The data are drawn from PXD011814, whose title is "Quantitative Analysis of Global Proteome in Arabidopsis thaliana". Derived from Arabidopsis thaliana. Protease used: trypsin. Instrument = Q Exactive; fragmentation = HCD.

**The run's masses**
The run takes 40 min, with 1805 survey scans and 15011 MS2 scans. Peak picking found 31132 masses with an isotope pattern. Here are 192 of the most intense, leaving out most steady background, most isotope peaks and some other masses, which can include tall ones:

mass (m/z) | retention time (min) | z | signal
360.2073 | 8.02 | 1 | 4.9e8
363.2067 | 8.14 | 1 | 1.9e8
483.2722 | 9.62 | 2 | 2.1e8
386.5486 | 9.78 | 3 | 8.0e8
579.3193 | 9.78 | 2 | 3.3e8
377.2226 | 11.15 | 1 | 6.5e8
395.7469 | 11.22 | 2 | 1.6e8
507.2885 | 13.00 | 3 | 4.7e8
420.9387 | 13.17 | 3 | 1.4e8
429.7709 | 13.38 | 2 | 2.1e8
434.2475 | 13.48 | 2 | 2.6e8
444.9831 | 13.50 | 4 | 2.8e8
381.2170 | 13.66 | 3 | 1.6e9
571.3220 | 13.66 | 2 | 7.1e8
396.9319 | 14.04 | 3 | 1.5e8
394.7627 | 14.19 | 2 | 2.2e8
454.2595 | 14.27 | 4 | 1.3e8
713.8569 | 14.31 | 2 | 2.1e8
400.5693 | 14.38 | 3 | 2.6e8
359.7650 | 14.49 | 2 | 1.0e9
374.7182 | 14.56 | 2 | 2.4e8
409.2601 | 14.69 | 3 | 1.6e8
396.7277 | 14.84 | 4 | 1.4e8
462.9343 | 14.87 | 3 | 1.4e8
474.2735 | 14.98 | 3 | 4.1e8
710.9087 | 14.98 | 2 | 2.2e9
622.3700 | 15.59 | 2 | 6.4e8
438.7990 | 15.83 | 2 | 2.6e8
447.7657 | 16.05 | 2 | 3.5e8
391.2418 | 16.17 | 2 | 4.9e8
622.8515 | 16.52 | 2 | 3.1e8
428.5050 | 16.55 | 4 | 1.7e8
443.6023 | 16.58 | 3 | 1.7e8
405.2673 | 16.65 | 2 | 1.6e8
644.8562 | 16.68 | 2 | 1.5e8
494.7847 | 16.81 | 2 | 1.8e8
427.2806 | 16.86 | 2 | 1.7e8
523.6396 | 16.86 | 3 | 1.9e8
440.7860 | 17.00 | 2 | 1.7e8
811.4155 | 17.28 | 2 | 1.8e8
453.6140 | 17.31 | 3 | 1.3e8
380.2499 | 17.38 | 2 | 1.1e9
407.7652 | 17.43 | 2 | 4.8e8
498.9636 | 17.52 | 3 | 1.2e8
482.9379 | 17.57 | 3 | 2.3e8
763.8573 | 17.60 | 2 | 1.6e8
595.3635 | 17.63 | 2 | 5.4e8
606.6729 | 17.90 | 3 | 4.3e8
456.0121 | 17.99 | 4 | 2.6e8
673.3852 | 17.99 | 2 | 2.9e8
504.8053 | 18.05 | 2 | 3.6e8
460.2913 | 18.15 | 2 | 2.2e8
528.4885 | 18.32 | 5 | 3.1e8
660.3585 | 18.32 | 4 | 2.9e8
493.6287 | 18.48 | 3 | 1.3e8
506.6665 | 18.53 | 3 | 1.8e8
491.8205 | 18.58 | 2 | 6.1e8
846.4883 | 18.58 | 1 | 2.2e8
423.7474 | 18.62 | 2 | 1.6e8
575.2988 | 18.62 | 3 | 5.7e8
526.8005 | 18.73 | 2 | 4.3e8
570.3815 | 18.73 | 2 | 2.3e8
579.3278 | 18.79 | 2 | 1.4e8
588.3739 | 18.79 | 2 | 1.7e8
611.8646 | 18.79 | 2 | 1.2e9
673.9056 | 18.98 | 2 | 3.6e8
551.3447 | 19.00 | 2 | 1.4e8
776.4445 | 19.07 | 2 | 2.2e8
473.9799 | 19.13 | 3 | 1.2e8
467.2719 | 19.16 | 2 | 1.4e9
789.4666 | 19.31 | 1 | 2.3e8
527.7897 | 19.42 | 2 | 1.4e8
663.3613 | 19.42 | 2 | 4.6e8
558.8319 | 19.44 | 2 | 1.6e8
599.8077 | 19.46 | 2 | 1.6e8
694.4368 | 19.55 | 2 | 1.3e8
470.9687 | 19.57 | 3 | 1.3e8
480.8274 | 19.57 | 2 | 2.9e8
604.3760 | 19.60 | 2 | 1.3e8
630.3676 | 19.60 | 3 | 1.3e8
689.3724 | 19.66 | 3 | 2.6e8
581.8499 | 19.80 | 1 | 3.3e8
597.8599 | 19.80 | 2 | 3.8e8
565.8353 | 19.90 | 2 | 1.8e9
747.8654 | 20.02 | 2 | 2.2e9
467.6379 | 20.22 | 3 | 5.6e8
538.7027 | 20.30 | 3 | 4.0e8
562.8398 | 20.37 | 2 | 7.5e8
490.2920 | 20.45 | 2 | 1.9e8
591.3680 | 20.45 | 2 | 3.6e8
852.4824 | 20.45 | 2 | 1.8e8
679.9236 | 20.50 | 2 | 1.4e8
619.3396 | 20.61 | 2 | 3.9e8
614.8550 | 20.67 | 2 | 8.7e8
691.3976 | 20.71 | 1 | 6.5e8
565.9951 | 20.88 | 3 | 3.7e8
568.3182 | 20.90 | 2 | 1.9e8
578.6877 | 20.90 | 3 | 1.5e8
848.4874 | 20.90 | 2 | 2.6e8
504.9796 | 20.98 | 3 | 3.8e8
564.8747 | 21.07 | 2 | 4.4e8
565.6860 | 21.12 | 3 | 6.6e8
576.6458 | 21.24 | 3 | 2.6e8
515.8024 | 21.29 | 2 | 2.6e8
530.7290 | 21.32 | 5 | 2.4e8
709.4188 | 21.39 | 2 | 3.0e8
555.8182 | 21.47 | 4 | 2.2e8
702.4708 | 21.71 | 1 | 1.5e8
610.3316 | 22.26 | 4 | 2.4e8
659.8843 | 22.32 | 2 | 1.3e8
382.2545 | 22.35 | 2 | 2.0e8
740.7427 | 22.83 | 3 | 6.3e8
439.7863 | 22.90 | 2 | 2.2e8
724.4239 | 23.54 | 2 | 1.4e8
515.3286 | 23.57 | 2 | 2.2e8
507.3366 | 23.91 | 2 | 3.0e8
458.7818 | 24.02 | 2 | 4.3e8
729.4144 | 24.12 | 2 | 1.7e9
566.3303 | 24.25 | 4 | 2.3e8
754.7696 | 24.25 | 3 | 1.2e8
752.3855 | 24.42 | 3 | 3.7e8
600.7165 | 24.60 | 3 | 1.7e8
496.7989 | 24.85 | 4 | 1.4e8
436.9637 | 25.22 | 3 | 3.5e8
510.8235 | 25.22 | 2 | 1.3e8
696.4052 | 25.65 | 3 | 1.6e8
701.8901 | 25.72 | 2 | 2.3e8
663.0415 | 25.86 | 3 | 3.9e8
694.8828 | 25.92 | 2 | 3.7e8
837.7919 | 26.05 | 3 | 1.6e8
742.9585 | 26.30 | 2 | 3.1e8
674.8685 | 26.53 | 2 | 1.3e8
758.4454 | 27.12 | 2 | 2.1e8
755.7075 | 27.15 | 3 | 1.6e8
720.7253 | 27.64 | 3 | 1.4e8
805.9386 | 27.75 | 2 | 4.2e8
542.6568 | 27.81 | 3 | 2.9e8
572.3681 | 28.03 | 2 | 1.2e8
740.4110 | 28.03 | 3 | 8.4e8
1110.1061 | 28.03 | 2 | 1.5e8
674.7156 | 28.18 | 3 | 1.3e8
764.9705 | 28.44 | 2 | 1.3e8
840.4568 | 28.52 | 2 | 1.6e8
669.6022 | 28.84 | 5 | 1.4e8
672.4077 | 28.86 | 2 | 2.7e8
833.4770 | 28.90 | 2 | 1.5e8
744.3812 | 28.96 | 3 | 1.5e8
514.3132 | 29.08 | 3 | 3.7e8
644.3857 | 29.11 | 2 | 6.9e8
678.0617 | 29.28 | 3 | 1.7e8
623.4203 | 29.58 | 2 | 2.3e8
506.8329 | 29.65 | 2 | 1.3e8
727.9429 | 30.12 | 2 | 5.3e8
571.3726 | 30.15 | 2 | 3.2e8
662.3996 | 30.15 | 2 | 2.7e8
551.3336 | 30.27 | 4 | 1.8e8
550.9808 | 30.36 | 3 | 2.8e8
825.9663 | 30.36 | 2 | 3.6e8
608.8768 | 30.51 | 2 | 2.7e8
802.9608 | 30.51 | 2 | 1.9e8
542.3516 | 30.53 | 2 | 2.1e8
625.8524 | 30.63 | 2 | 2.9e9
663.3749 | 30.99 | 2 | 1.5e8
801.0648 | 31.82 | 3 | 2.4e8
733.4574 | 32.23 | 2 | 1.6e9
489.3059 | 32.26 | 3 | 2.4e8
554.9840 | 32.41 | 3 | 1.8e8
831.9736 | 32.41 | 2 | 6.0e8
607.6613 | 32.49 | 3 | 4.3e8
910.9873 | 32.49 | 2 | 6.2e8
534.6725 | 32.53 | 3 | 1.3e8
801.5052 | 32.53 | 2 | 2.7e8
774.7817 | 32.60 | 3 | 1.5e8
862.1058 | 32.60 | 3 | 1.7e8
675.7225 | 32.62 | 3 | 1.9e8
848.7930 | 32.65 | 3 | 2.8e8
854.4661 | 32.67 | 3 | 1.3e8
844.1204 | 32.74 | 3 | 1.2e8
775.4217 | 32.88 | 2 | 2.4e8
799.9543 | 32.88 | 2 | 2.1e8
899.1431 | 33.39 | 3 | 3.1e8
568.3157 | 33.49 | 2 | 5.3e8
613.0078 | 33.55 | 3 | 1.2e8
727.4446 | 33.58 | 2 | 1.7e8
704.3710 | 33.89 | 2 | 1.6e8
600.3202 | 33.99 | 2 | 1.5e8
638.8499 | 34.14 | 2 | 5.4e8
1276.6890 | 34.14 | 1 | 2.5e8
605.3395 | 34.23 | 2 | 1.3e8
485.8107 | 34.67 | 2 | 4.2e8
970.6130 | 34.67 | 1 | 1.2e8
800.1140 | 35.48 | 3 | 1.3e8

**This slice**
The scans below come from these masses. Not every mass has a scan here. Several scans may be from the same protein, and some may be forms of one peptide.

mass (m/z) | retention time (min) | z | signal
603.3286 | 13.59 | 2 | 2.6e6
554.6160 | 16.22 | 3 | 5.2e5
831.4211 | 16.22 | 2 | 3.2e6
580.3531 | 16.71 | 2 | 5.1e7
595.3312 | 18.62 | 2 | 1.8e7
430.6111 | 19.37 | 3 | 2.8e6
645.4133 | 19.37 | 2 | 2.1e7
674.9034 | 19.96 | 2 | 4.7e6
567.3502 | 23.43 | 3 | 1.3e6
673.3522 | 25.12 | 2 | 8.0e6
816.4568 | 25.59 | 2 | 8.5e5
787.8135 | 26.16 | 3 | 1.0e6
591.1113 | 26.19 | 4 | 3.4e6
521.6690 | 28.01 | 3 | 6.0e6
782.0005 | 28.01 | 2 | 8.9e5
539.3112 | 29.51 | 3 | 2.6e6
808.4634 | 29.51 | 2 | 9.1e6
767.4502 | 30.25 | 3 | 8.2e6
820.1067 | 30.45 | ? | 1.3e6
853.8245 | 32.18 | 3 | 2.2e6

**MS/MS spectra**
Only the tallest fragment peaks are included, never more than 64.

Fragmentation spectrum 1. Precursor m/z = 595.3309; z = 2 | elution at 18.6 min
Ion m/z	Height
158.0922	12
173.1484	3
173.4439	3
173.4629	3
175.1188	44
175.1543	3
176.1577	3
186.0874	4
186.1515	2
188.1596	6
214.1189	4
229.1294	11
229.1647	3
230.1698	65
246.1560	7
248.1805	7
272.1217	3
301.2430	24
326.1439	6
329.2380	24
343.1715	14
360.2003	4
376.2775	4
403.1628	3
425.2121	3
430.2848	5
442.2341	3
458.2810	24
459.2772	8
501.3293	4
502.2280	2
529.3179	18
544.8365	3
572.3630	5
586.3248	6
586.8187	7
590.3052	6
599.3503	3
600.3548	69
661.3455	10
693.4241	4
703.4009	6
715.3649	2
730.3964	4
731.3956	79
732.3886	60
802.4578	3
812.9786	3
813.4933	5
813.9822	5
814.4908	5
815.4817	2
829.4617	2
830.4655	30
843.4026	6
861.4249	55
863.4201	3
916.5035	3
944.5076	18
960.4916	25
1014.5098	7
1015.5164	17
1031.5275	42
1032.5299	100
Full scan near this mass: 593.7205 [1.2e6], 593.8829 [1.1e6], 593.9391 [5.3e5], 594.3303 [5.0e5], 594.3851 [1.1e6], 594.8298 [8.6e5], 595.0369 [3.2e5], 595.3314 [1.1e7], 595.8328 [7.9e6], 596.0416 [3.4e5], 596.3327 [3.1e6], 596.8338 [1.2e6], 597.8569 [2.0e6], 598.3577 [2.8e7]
Match: [TMT6plex]-VEAAMVNAR 99%
Source protein: NADH dehydrogenase [ubiquinone] iron-sulfur protein 1, mitochondrial (EMB1467, Q9FGI6)
Fragment ions: 175.1188 y1, 246.1560 y2, 360.2003 y3, 590.3052 y5, 661.3455 y6, 732.3886 y7, 861.4249 y8, 329.2380 b1, 458.2810 b2, 529.3179 b3, 600.3548 b4, 731.3956 b5, 830.4655 b6, 944.5076 b7, 158.0922 y1-NH3, 229.1294 y2-NH3, 343.1715 y3-NH3, 301.2430 a1, 430.2848 a2, 572.3630 a4, 703.4009 a5, 586.3248 precursor-H2O^2, 586.8187 precursor-NH3^2, 186.0874 NA internal, 214.1189 VN internal, 272.1217 EAA internal, 403.1628 EAAM internal, 230.1698 intact tag

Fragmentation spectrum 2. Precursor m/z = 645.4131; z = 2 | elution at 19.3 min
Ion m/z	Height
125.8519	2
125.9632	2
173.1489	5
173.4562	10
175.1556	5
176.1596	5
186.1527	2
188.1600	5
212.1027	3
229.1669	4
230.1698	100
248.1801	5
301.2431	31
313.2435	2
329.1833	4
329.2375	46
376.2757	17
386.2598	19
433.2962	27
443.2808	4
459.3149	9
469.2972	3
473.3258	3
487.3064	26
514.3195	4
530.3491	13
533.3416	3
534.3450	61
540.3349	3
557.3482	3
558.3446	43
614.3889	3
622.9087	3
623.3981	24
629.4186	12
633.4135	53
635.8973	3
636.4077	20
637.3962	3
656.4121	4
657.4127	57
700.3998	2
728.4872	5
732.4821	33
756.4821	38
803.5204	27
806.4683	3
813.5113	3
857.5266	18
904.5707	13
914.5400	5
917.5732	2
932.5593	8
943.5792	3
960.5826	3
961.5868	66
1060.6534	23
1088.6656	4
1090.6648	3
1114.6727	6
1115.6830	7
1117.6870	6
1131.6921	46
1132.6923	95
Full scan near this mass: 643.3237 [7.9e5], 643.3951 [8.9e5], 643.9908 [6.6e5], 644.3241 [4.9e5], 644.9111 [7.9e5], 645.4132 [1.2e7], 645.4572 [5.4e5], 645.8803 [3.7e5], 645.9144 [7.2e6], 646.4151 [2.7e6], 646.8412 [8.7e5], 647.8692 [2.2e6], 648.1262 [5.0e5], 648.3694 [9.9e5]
Match: [TMT6plex]-VGTAVVTGK[TMT6plex] 99%
Source protein: Delta-1-pyrroline-5-carboxylate synthase A (P5CSA, P54887) (or a close relative)
Fragment ions: 376.2757 y1, 433.2962 y2, 534.3450 y3, 633.4135 y4, 732.4821 y5, 803.5204 y6, 904.5707 y7, 961.5868 y8, 329.2375 b1, 386.2598 b2, 487.3064 b3, 558.3446 b4, 657.4127 b5, 756.4821 b6, 857.5266 b7, 943.5792 y8-H2O, 469.2972 b3-H2O, 540.3349 b4-H2O, 301.2431 a1, 459.3149 a3, 530.3491 a4, 629.4186 a5, 728.4872 a6, 636.4077 precursor-H2O^2, 329.1833 GTAV internal, 230.1698 intact tag

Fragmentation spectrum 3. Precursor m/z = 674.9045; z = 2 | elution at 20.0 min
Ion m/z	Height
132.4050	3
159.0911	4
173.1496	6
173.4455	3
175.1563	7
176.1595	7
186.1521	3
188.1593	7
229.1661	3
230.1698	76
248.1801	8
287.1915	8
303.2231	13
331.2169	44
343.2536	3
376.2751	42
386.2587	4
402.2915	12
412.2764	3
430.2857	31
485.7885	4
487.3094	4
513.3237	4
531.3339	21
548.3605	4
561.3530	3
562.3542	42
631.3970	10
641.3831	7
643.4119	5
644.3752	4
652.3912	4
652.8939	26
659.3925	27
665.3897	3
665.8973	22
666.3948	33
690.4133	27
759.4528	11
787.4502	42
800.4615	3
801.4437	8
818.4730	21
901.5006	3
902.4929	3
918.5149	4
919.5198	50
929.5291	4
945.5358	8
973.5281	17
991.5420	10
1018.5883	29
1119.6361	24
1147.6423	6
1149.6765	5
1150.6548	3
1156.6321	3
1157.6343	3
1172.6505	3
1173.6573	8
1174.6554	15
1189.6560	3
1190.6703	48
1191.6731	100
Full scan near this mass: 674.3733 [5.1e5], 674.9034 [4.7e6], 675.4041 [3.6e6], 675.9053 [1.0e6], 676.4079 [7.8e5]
Match: [TMT6plex]-TVTQQWK[TMT6plex] 99%
Source protein: Methylmalonate-semialdehyde dehydrogenase [acylating], mitochondrial (ALDH6B2, Q0WM29)
Fragment ions: 376.2751 y1, 562.3542 y2, 690.4133 y3, 818.4730 y4, 919.5198 y5, 1018.5883 y6, 331.2169 b1, 430.2857 b2, 531.3339 b3, 659.3925 b4, 787.4502 b5, 973.5281 b6, 800.4615 y4-H2O, 801.4437 y4-NH3, 901.5006 y5-H2O, 902.4929 y5-NH3, 412.2764 b2-H2O, 513.3237 b3-H2O, 641.3831 b4-H2O, 303.2231 a1, 402.2915 a2, 631.3970 a4, 759.4528 a5, 945.5358 a6, 665.8973 precursor-H2O^2, 666.3948 precursor-NH3^2, 159.0911 Imm-W, 230.1698 intact tag

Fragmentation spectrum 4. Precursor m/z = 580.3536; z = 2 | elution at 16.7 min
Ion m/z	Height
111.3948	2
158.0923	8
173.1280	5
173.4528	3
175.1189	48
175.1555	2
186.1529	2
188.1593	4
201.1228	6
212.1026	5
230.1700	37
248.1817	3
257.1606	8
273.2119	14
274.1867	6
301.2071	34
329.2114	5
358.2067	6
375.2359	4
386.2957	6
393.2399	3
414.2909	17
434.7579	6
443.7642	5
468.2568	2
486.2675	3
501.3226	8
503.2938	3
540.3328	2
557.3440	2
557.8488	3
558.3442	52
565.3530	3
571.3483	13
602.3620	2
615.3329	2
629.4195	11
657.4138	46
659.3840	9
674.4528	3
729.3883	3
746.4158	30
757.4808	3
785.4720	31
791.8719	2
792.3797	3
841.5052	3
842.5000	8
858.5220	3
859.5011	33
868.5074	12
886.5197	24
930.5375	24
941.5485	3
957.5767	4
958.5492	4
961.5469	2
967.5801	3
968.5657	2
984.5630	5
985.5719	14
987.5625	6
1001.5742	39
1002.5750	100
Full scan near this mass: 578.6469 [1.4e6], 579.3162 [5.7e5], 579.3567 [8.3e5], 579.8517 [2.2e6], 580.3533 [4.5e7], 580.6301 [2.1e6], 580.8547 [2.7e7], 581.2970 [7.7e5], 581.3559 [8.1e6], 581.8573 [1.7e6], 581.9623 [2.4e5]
Match: [TMT6plex]-AISGVQTVR 99%
Source protein: protein-synthesizing GTPase (At1g04170, A0A384KBB6)
Fragment ions: 175.1189 y1, 274.1867 y2, 375.2359 y3, 503.2938 y4, 602.3620 y5, 659.3840 y6, 746.4158 y7, 859.5011 y8, 301.2071 b1, 414.2909 b2, 501.3226 b3, 558.3442 b4, 657.4138 b5, 785.4720 b6, 886.5197 b7, 158.0923 y1-NH3, 257.1606 y2-NH3, 358.2067 y3-NH3, 486.2675 y4-NH3, 729.3883 y7-NH3, 540.3328 b4-H2O, 868.5074 b7-H2O, 967.5801 b8-H2O, 968.5657 b8-NH3, 273.2119 a1, 386.2957 a2, 629.4195 a5, 757.4808 a6, 858.5220 a7, 571.3483 precursor-H2O^2, 173.1280 IS-CO internal, 201.1228 IS internal, 230.1700 intact tag

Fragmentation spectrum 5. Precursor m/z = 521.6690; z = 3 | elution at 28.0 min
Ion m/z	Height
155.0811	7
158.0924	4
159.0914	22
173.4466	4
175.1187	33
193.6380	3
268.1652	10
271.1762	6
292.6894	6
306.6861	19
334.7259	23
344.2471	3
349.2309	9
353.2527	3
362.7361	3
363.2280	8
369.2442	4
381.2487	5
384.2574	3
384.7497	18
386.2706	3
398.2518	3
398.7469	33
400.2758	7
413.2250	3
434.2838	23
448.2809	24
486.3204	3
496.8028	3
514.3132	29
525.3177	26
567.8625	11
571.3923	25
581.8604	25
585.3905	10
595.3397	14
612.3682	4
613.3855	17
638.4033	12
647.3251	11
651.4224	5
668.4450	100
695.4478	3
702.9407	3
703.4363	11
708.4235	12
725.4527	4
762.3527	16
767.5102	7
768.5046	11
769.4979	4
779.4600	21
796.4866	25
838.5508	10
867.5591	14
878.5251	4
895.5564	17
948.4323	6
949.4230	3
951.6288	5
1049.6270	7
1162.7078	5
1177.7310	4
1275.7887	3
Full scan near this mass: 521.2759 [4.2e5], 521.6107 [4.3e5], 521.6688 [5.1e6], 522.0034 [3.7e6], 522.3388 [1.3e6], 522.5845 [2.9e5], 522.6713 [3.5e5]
Match: [TMT6plex]-RPELAVPGLLLR 99%
Source protein: Probable transmembrane GTPase FZO-like, chloroplastic (FZL, Q1KPV0)
Fragment ions: 175.1187 y1, 571.3923 y5, 668.4450 y6, 334.7259 y6^2, 767.5102 y7, 384.2574 y7^2, 838.5508 y8, 951.6288 y9, 1177.7310 y11, 386.2706 b1, 193.6380 b1^2, 612.3682 b3, 306.6861 b3^2, 725.4527 b4, 363.2280 b4^2, 796.4866 b5, 398.7469 b5^2, 895.5564 b6, 448.2809 b6^2, 496.8028 b7^2, 1049.6270 b8, 525.3177 b8^2, 1162.7078 b9, 581.8604 b9^2, 1275.7887 b10, 638.4033 b10^2, 158.0924 y1-NH3, 271.1762 y2-NH3, 651.4224 y6-NH3, 595.3397 b3-NH3, 708.4235 b4-NH3, 779.4600 b5-NH3, 878.5251 b6-NH3, 867.5591 a6, 155.0811 PG internal, 268.1652 AVP internal, 381.2487 LAVP internal
Another precursor seems to contribute: [TMT6plex]-GLNVWDSFTHR, charge 3, m/z 520.94; its peaks: 400.2758 b2, 413.2250 y3, 613.3855 b4, 647.3251 y5, 762.3527 y6, 948.4323 y7

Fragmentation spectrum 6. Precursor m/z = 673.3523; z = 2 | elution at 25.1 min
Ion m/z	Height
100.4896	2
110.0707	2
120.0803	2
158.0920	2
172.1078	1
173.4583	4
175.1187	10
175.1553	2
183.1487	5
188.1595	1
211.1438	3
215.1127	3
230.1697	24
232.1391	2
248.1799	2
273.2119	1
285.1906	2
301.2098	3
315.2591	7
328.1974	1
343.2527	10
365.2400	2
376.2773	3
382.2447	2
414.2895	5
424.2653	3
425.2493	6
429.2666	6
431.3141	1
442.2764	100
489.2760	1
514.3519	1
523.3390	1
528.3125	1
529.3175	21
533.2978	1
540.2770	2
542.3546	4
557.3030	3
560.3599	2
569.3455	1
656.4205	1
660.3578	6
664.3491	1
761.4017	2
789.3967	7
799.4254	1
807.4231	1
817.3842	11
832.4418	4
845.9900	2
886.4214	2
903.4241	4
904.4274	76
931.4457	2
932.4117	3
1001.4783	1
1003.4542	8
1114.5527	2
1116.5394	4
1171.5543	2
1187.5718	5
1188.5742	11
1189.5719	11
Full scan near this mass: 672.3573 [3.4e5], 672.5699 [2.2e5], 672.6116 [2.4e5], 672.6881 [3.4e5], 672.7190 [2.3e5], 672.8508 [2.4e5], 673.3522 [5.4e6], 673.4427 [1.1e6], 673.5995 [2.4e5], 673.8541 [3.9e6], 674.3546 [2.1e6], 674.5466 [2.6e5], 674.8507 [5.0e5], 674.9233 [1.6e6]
Match: [TMT6plex]-LADMEDPIGR 99%
Source protein: Delta-1-pyrroline-5-carboxylate synthase A (P5CSA, P54887)
Fragment ions: 175.1187 y1, 232.1391 y2, 442.2764 y4, 557.3030 y5, 817.3842 y7, 932.4117 y8, 1003.4542 y9, 343.2527 b1, 414.2895 b2, 529.3175 b3, 660.3578 b4, 789.3967 b5, 904.4274 b6, 1001.4783 b7, 1114.5527 b8, 158.0920 y1-NH3, 215.1127 y2-NH3, 328.1974 y3-NH3, 424.2653 y4-H2O, 425.2493 y4-NH3, 540.2770 y5-NH3, 886.4214 b6-H2O, 315.2591 a1, 761.4017 a5, 664.3491 precursor-H2O^2, 183.1487 PI-CO internal, 211.1438 PI internal, 230.1697 intact tag

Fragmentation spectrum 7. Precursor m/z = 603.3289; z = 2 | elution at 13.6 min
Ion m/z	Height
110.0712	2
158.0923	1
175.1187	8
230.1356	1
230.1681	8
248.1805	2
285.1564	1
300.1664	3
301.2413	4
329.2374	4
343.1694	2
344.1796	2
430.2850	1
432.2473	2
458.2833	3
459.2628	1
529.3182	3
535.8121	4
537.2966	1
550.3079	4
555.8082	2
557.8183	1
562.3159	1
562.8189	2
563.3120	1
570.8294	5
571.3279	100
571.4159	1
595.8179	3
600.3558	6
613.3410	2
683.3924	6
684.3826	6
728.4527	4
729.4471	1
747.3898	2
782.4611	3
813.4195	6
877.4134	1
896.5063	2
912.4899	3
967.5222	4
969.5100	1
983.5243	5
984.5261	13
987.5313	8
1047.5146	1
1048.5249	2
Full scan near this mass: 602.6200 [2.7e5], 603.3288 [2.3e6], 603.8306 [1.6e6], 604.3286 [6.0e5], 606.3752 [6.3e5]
Against scan 1, the neutral mass is about 16.00 Da heavier. The peaks in common include that scan's b1, b2, b3, b4 and y1. Shifted by that mass: scan 1's b5 to 747.3898, y8 to 877.4134.
Match: [TMT6plex]-VEAAM[Oxidation]VNAR 99%
Source protein: NADH dehydrogenase [ubiquinone] iron-sulfur protein 1, mitochondrial (EMB1467, Q9FGI6)
Fragment ions: 175.1187 y1, 459.2628 y4, 230.1356 y4^2, 877.4134 y8, 329.2374 b1, 458.2833 b2, 529.3182 b3, 600.3558 b4, 747.3898 b5, 158.0923 y1-NH3, 343.1694 y3-NH3, 613.3410 y6-CH4SO, 684.3826 y7-CH4SO, 813.4195 y8-CH4SO, 683.3924 b5-CH4SO, 782.4611 b6-CH4SO, 896.5063 b7-CH4SO, 301.2413 a1, 430.2850 a2, 571.3279 precursor-CH4SO^2, 230.1681 intact tag

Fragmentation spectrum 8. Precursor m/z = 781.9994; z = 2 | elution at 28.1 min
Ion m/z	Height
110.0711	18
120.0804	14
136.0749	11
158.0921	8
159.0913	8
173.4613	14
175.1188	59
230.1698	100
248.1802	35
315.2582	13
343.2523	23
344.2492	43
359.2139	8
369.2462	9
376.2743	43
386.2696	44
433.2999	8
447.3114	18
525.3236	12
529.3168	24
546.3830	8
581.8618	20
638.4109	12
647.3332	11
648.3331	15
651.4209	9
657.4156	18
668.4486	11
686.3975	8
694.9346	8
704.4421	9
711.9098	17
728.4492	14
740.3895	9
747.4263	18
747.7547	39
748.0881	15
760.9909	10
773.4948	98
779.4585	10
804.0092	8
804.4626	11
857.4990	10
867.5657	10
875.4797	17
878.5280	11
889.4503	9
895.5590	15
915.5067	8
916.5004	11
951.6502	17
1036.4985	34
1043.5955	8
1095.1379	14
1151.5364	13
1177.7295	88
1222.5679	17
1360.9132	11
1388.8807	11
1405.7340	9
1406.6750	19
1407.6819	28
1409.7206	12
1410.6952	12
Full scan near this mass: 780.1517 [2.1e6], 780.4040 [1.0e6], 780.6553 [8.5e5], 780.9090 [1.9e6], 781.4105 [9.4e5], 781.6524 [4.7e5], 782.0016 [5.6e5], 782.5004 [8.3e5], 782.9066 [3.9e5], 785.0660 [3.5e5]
The same neutral mass as scan 5, at another charge and at about the same time. Recurring here: scan 5's b6, b8^2, b9^2, b10^2, y1, y6, y9 and y11.
Match: [TMT6plex]-RPELAVPGLLLR 99%
Source protein: Probable transmembrane GTPase FZO-like, chloroplastic (FZL, Q1KPV0)
Fragment ions: 175.1188 y1, 668.4486 y6, 951.6502 y9, 1177.7295 y11, 386.2696 b1, 895.5590 b6, 525.3236 b8^2, 581.8618 b9^2, 638.4109 b10^2, 1388.8807 b11, 694.9346 b11^2, 158.0921 y1-NH3, 651.4209 y6-NH3, 779.4585 b5-NH3, 878.5280 b6-NH3, 867.5657 a6, 773.4948 precursor-NH3^2, 230.1698 intact tag

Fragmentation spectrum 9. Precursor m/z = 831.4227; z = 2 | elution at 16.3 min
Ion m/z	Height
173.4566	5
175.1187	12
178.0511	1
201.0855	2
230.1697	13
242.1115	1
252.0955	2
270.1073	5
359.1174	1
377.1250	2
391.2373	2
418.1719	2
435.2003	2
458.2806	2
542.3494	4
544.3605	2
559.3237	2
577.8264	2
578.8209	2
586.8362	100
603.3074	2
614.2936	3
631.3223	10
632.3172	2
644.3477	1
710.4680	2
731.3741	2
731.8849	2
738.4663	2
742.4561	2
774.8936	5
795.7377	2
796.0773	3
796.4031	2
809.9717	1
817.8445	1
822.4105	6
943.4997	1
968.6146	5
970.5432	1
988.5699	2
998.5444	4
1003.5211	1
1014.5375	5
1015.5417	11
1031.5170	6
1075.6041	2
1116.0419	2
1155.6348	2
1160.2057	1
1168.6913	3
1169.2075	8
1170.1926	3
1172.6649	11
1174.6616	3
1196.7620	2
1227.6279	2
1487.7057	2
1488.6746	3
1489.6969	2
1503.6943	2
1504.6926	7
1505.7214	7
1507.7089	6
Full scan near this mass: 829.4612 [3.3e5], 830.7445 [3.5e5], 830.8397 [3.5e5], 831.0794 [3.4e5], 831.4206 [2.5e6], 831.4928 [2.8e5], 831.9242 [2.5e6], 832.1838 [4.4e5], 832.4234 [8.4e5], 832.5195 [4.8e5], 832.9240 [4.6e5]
Match: [Acetyl]-ASSSDPSK[TMT6plex]PVMER 99%
Source protein: Uncharacterized protein (AXX17_At1g62740, A0A178WF68)
Fragment ions: 175.1187 y1, 435.2003 y3, 631.3223 y5, 988.5699 y6, 1075.6041 y7, 1172.6649 y8, 586.8362 y8^2, 644.3477 y9^2, 731.3741 y11^2, 774.8936 y12^2, 201.0855 b2, 1031.5170 b8, 1227.6279 b10, 1487.7057 b12, 418.1719 y3-NH3, 614.2936 y5-NH3, 1155.6348 y8-NH3, 577.8264 y8-H2O^2, 270.1073 b3-H2O, 1003.5211 a8, 822.4105 precursor-H2O^2, 542.3494 PSK[TMT6plex] internal, 738.4663 PSK[TMT6plex]PV internal, 230.1697 intact tag

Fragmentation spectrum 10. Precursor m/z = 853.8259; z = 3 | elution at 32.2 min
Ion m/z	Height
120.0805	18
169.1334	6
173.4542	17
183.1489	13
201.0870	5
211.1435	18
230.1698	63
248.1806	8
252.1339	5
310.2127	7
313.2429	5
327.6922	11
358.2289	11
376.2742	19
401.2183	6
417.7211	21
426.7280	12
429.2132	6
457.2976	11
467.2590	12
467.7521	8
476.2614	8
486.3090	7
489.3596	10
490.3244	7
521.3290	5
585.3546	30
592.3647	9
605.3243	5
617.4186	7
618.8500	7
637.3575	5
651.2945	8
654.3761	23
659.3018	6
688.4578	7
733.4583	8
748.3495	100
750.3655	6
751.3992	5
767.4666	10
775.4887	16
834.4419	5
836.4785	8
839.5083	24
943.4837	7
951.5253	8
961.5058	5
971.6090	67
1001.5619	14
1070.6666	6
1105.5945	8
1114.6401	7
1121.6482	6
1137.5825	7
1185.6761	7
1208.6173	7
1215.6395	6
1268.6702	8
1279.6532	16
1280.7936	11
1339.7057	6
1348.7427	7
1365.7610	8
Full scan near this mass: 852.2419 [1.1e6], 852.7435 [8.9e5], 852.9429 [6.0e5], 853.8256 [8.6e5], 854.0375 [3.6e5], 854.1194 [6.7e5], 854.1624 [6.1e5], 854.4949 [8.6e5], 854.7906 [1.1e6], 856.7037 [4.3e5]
Match: [TMT6plex]-FIM[Oxidation]NTVADAAPIVPVSAQLK[TMT6plex] 99%
Source protein: protein-synthesizing GTPase (At1g04170, A0A384KBB6)
Fragment ions: 376.2742 y1, 489.3596 y2, 617.4186 y3, 688.4578 y4, 775.4887 y5, 971.6090 y7, 486.3090 y7^2, 1070.6666 y8, 490.3244 b2, 637.3575 b3, 751.3992 b4, 951.5253 b6, 1137.5825 b8, 1208.6173 b9, 1279.6532 b10, 834.4419 b5-H2O, 310.2127 PIV internal, 120.0805 Imm-F, 230.1698 intact tag

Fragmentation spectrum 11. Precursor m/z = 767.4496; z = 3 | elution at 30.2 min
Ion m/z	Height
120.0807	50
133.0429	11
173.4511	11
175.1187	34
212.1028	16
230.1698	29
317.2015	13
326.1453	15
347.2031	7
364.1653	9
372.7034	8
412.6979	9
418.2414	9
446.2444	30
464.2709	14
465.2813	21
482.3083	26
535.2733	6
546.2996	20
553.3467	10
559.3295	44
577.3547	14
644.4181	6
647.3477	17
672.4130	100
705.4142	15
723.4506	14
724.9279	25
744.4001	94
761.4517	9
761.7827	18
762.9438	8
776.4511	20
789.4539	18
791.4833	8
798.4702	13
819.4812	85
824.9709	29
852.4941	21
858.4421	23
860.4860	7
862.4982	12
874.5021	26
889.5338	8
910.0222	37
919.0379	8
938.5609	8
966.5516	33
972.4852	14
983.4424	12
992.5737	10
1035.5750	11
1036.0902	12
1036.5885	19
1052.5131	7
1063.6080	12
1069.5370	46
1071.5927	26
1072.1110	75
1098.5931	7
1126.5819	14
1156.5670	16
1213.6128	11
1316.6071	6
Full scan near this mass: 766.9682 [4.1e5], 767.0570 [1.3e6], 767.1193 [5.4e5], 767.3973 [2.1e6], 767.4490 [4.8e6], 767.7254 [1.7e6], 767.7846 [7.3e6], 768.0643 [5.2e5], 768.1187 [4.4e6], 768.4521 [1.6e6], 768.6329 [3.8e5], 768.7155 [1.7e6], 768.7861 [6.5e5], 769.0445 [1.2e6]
Match: [TMT6plex]-SFLQAISK[TMT6plex]DEAVAPPLR 99%
Source protein: Eukaryotic translation initiation factor 3 subunit H (TIF3H1, Q9C5Z2)
Fragment ions: 175.1187 y1, 482.3083 y4, 553.3467 y5, 723.4506 y7, 852.4941 y8, 762.9438 y12^2, 798.4702 y13^2, 862.4982 y14^2, 919.0379 y15^2, 992.5737 y16^2, 317.2015 b1, 464.2709 b2, 577.3547 b3, 705.4142 b4, 776.4511 b5, 889.5338 b6, 724.9279 b9^2, 789.4539 b10^2, 824.9709 b11^2, 874.5021 b12^2, 910.0222 b13^2, 1063.6080 b16^2, 465.2813 y4-NH3, 418.2414 y8-NH3^2, 761.4517 precursor-H2O^3, 120.0807 Imm-F, 230.1698 intact tag, 761.7827 precursor-H2O^3 iso1

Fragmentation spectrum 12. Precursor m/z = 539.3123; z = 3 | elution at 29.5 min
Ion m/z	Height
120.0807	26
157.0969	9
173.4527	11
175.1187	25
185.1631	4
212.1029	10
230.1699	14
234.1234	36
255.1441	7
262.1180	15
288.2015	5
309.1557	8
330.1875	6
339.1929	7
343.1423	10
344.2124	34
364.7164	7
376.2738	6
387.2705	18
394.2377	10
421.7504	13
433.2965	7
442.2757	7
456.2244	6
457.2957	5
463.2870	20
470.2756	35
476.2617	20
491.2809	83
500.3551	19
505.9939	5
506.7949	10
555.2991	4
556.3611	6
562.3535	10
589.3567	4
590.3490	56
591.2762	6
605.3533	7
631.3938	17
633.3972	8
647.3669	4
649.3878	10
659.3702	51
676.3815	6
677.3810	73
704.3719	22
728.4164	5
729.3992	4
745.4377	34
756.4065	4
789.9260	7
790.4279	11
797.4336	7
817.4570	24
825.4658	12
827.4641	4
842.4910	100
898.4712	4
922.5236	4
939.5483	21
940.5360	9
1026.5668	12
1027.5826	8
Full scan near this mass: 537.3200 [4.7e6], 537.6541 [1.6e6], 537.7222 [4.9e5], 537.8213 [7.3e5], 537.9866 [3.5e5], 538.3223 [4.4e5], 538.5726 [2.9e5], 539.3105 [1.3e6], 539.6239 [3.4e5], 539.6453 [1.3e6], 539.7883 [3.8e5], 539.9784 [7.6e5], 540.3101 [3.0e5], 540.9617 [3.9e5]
Match: [TMT6plex]-NFVSPPNMIVIR 99%
Source protein: protein-synthesizing GTPase (At1g04170, A0A384KBB6)
Fragment ions: 175.1187 y1, 288.2015 y2, 387.2705 y3, 500.3551 y4, 631.3938 y5, 745.4377 y6, 842.4910 y7, 421.7504 y7^2, 939.5483 y8, 470.2756 y8^2, 1026.5668 y9, 344.2124 b1, 491.2809 b2, 590.3490 b3, 677.3810 b4, 728.4164 y6-NH3, 825.4658 y7-NH3, 922.5236 y8-NH3, 659.3702 b4-H2O, 463.2870 a2, 562.3535 a3, 649.3878 a4, 212.1029 PN internal, 309.1557 PPN internal, 343.1423 PNM internal, 456.2244 PNMI internal, 555.2991 PNMIV internal, 120.0807 Imm-F, 230.1699 intact tag

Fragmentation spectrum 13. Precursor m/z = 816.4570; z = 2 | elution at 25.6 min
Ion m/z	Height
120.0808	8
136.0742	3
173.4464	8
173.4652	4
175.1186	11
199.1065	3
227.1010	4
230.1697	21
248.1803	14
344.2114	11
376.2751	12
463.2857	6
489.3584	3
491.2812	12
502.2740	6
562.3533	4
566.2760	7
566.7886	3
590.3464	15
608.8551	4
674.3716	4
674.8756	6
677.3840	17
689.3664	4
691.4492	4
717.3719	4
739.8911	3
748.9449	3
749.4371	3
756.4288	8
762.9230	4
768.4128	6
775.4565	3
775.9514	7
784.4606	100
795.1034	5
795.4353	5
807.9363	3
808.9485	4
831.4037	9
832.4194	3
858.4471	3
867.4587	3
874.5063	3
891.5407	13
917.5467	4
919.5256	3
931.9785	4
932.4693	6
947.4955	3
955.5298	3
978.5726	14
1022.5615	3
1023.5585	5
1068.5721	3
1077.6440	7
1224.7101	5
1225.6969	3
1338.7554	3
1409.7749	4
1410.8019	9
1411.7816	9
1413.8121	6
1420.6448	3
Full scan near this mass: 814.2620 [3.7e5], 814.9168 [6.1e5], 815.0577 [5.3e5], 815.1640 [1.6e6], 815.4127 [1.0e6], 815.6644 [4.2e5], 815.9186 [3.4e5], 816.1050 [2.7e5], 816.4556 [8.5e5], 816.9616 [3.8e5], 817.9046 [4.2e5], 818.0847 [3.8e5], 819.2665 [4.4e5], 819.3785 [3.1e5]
Compared with scan 12, the neutral mass is about 15.98 Da heavier. Shared peaks include that scan's b1, b2, b3, b4 and y1. Moved by the same mass: that scan's y8 to 955.5298.
Match: [TMT6plex]-NFVSPPNM[Oxidation]IVIR 90%
Source protein: protein-synthesizing GTPase (At1g04170, A0A384KBB6)
Fragment ions: 175.1186 y1, 955.5298 y8, 344.2114 b1, 491.2812 b2, 590.3464 b3, 677.3840 b4, 891.5407 y8-CH4SO, 978.5726 y9-CH4SO, 1077.6440 y10-CH4SO, 1224.7101 y11-CH4SO, 756.4288 b5-H2O, 463.2857 a2, 562.3533 a3, 784.4606 precursor-CH4SO^2, 807.9363 precursor-NH3^2, 120.0808 Imm-F, 230.1697 intact tag

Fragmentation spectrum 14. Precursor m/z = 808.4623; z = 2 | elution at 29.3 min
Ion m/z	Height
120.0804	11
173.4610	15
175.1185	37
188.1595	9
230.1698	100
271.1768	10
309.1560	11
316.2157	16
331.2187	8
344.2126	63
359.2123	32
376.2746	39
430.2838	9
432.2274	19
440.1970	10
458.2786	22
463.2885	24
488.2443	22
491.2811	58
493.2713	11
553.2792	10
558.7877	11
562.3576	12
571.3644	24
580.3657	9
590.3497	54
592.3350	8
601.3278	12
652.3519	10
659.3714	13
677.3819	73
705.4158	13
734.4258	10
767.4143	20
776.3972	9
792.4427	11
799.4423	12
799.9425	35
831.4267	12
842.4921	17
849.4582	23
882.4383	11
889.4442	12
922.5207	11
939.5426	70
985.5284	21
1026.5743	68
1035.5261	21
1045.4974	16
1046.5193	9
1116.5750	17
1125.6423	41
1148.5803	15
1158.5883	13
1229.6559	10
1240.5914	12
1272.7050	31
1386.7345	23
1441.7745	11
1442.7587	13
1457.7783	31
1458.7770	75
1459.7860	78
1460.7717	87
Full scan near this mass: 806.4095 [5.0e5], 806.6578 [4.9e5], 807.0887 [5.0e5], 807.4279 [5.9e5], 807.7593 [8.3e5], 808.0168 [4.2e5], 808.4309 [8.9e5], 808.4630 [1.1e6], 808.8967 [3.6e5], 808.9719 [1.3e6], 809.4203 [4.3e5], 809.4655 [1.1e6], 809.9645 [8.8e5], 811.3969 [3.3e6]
The same neutral mass as scan 12, in a different charge state and at about the same time. Recurring here: that scan's b1, b2, b3, b4, y1, y7, y8 and y9.
Match: [TMT6plex]-NFVSPPNMIVIR 99%
Source protein: protein-synthesizing GTPase (At1g04170, A0A384KBB6)
Fragment ions: 175.1185 y1, 842.4921 y7, 939.5426 y8, 1026.5743 y9, 1125.6423 y10, 1272.7050 y11, 344.2126 b1, 491.2811 b2, 590.3497 b3, 677.3819 b4, 985.5284 b7, 1116.5750 b8, 1229.6559 b9, 271.1768 y2-NH3, 922.5207 y8-NH3, 659.3714 b4-H2O, 316.2157 a1, 463.2885 a2, 562.3576 a3, 799.9425 precursor-NH3^2, 309.1560 PPN internal, 440.1970 PPNM internal, 553.2792 PPNMI internal, 652.3519 PPNMIV internal, 120.0804 Imm-F, 230.1698 intact tag
Another precursor seems to contribute: [TMT6plex]-EVLYDFEDK[TMT6plex], charge 2, m/z 808.43; its peaks: 376.2746 y1, 458.2786 b2, 571.3644 b3, 734.4258 b4, 767.4143 y4, 849.4582 b5, 882.4383 y5, 1045.4974 y6, 1158.5883 y7, 1240.5914 b8

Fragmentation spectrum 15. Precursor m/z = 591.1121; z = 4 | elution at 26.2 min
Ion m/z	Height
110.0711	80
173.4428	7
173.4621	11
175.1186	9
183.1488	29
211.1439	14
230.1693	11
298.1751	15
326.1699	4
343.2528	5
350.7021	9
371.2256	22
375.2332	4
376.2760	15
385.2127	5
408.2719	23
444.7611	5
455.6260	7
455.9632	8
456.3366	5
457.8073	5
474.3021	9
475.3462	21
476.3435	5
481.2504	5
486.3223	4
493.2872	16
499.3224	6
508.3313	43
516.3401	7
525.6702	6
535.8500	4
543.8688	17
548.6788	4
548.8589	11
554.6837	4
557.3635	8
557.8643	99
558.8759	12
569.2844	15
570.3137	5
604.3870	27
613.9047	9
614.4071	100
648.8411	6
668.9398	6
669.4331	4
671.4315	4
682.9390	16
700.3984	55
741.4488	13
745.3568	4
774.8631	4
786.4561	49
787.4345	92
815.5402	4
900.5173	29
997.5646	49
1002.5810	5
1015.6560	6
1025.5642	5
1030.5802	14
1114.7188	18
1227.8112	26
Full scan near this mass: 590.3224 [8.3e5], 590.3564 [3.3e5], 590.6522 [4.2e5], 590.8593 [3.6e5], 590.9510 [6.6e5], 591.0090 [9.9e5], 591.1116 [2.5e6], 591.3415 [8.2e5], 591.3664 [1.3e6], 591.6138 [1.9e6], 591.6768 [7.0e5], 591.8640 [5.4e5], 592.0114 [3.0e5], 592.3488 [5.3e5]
Match: [TMT6plex]-K[TMT6plex]LDVTVLHPLSPEVISR 99%
Source protein: protein-synthesizing GTPase (At1g04170, A0A384KBB6)
Fragment ions: 175.1186 y1, 375.2332 y3, 474.3021 y4, 700.3984 y6, 350.7021 y6^2, 787.4345 y7, 900.5173 y8, 997.5646 y9, 815.5402 b3, 408.2719 b3^2, 457.8073 b4^2, 1015.6560 b5, 508.3313 b5^2, 1114.7188 b6, 557.8643 b6^2, 1227.8112 b7, 614.4071 b7^2, 682.9390 b8^2, 455.6260 b8^3, 525.6702 b10^3, 554.6837 b11^3, 385.2127 y7-H2O^2, 499.3224 b5-H2O^2, 548.8589 b6-H2O^2, 183.1488 PL-CO internal, 211.1439 PL internal, 298.1751 PLS internal, 326.1699 PEV internal, 110.0711 Imm-H, 230.1693 intact tag, 455.9632 b8^3 iso1
Another precursor seems to contribute: [TMT6plex]-LLSQDPFHEVK[TMT6plex], charge 3, m/z 591.01; its peaks: 376.2760 y1, 456.3366 b2, 475.3462 y2, 604.3870 y3, 671.4315 b4, 741.4488 y4, 786.4561 b5, 1030.5802 b7

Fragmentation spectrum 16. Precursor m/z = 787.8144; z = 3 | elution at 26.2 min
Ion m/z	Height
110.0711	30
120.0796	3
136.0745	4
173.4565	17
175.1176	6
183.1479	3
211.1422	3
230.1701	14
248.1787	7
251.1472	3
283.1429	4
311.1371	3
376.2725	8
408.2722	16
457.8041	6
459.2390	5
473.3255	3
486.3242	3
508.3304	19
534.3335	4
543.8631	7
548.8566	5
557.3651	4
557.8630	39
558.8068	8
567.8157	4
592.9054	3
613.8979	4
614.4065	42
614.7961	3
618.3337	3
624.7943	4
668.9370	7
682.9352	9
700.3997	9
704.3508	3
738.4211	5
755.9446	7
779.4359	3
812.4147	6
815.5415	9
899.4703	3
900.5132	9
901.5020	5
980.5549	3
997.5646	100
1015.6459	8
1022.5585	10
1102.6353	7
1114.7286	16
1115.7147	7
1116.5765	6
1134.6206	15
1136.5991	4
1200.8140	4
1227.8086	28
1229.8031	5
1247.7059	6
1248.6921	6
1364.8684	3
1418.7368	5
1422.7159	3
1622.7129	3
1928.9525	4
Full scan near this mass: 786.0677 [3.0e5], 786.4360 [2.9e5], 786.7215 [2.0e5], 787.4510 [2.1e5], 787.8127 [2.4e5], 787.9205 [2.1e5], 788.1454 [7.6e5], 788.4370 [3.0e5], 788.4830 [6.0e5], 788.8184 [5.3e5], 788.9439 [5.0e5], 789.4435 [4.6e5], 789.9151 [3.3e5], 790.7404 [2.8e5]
Same neutral mass as scan 15, at another charge and at about the same time. Shared peaks include that scan's b6^2, b7, b7^2, b8^2, y1, y6, y8 and y9.
Match: [TMT6plex]-K[TMT6plex]LDVTVLHPLSPEVISR 99%
Source protein: protein-synthesizing GTPase (At1g04170, A0A384KBB6)
Fragment ions: 175.1176 y1, 700.3997 y6, 900.5132 y8, 997.5646 y9, 1134.6206 y10, 567.8157 y10^2, 1247.7059 y11, 815.5415 b3, 408.2722 b3^2, 457.8041 b4^2, 1015.6459 b5, 508.3304 b5^2, 1114.7286 b6, 557.8630 b6^2, 1227.8086 b7, 614.4065 b7^2, 1364.8684 b8, 682.9352 b8^2, 980.5549 y9-NH3, 558.8068 y10-H2O^2, 548.8566 b6-H2O^2, 183.1479 PL-CO internal, 211.1422 PL internal, 251.1472 LH internal, 110.0711 Imm-H, 230.1701 intact tag

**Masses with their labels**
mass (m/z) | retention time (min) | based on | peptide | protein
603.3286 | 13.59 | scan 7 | [TMT6plex]-VEAAM[Oxidation]VNAR | EMB1467
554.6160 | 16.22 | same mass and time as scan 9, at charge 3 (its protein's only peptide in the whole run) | [Acetyl]-ASSSDPSK[TMT6plex]PVMER | Uncharacterized protein (A0A178WF68) (rests on one peptide)
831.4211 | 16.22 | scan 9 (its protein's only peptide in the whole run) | [Acetyl]-ASSSDPSK[TMT6plex]PVMER | Uncharacterized protein (A0A178WF68) (rests on one peptide)
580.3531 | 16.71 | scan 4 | [TMT6plex]-AISGVQTVR | protein-synthesizing GTPase (A0A384KBB6)
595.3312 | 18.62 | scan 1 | [TMT6plex]-VEAAMVNAR | EMB1467
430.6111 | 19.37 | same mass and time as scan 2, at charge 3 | [TMT6plex]-VGTAVVTGK[TMT6plex] | P5CSA (or a close relative)
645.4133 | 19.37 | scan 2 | [TMT6plex]-VGTAVVTGK[TMT6plex] | P5CSA (or a close relative)
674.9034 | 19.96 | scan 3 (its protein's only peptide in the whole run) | [TMT6plex]-TVTQQWK[TMT6plex] | ALDH6B2 (rests on one peptide)
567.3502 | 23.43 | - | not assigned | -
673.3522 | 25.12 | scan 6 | [TMT6plex]-LADMEDPIGR | P5CSA
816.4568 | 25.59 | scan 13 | [TMT6plex]-NFVSPPNM[Oxidation]IVIR | protein-synthesizing GTPase (A0A384KBB6)
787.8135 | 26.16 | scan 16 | [TMT6plex]-K[TMT6plex]LDVTVLHPLSPEVISR | protein-synthesizing GTPase (A0A384KBB6)
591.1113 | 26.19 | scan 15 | [TMT6plex]-K[TMT6plex]LDVTVLHPLSPEVISR | protein-synthesizing GTPase (A0A384KBB6)
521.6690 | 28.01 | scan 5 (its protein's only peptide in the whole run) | [TMT6plex]-RPELAVPGLLLR | FZL (rests on one peptide)
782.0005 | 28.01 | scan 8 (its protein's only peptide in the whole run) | [TMT6plex]-RPELAVPGLLLR | FZL (rests on one peptide)
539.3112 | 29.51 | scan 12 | [TMT6plex]-NFVSPPNMIVIR | protein-synthesizing GTPase (A0A384KBB6)
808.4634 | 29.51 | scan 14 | [TMT6plex]-NFVSPPNMIVIR | protein-synthesizing GTPase (A0A384KBB6)
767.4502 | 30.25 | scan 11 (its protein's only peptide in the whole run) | [TMT6plex]-SFLQAISK[TMT6plex]DEAVAPPLR | TIF3H1 (rests on one peptide)
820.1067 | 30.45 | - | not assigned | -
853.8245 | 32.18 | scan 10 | [TMT6plex]-FIM[Oxidation]NTVADAAPIVPVSAQLK[TMT6plex] | protein-synthesizing GTPase (A0A384KBB6)

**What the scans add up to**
- Scans 2 and 6: 2 peptides of Delta-1-pyrroline-5-carboxylate synthase A (P5CSA, P54887). These scans cover residues 21-29 and 376-385 of its 717 residues. 1 of the peptides could also come from a close relative.
- Scans 4, 10, 12, 13, 14, 15 and 16: 4 peptides of protein-synthesizing GTPase (At1g04170, A0A384KBB6). These scans cover residues 14-30, 52-60, 203-222 and 242-253 of its 465 residues.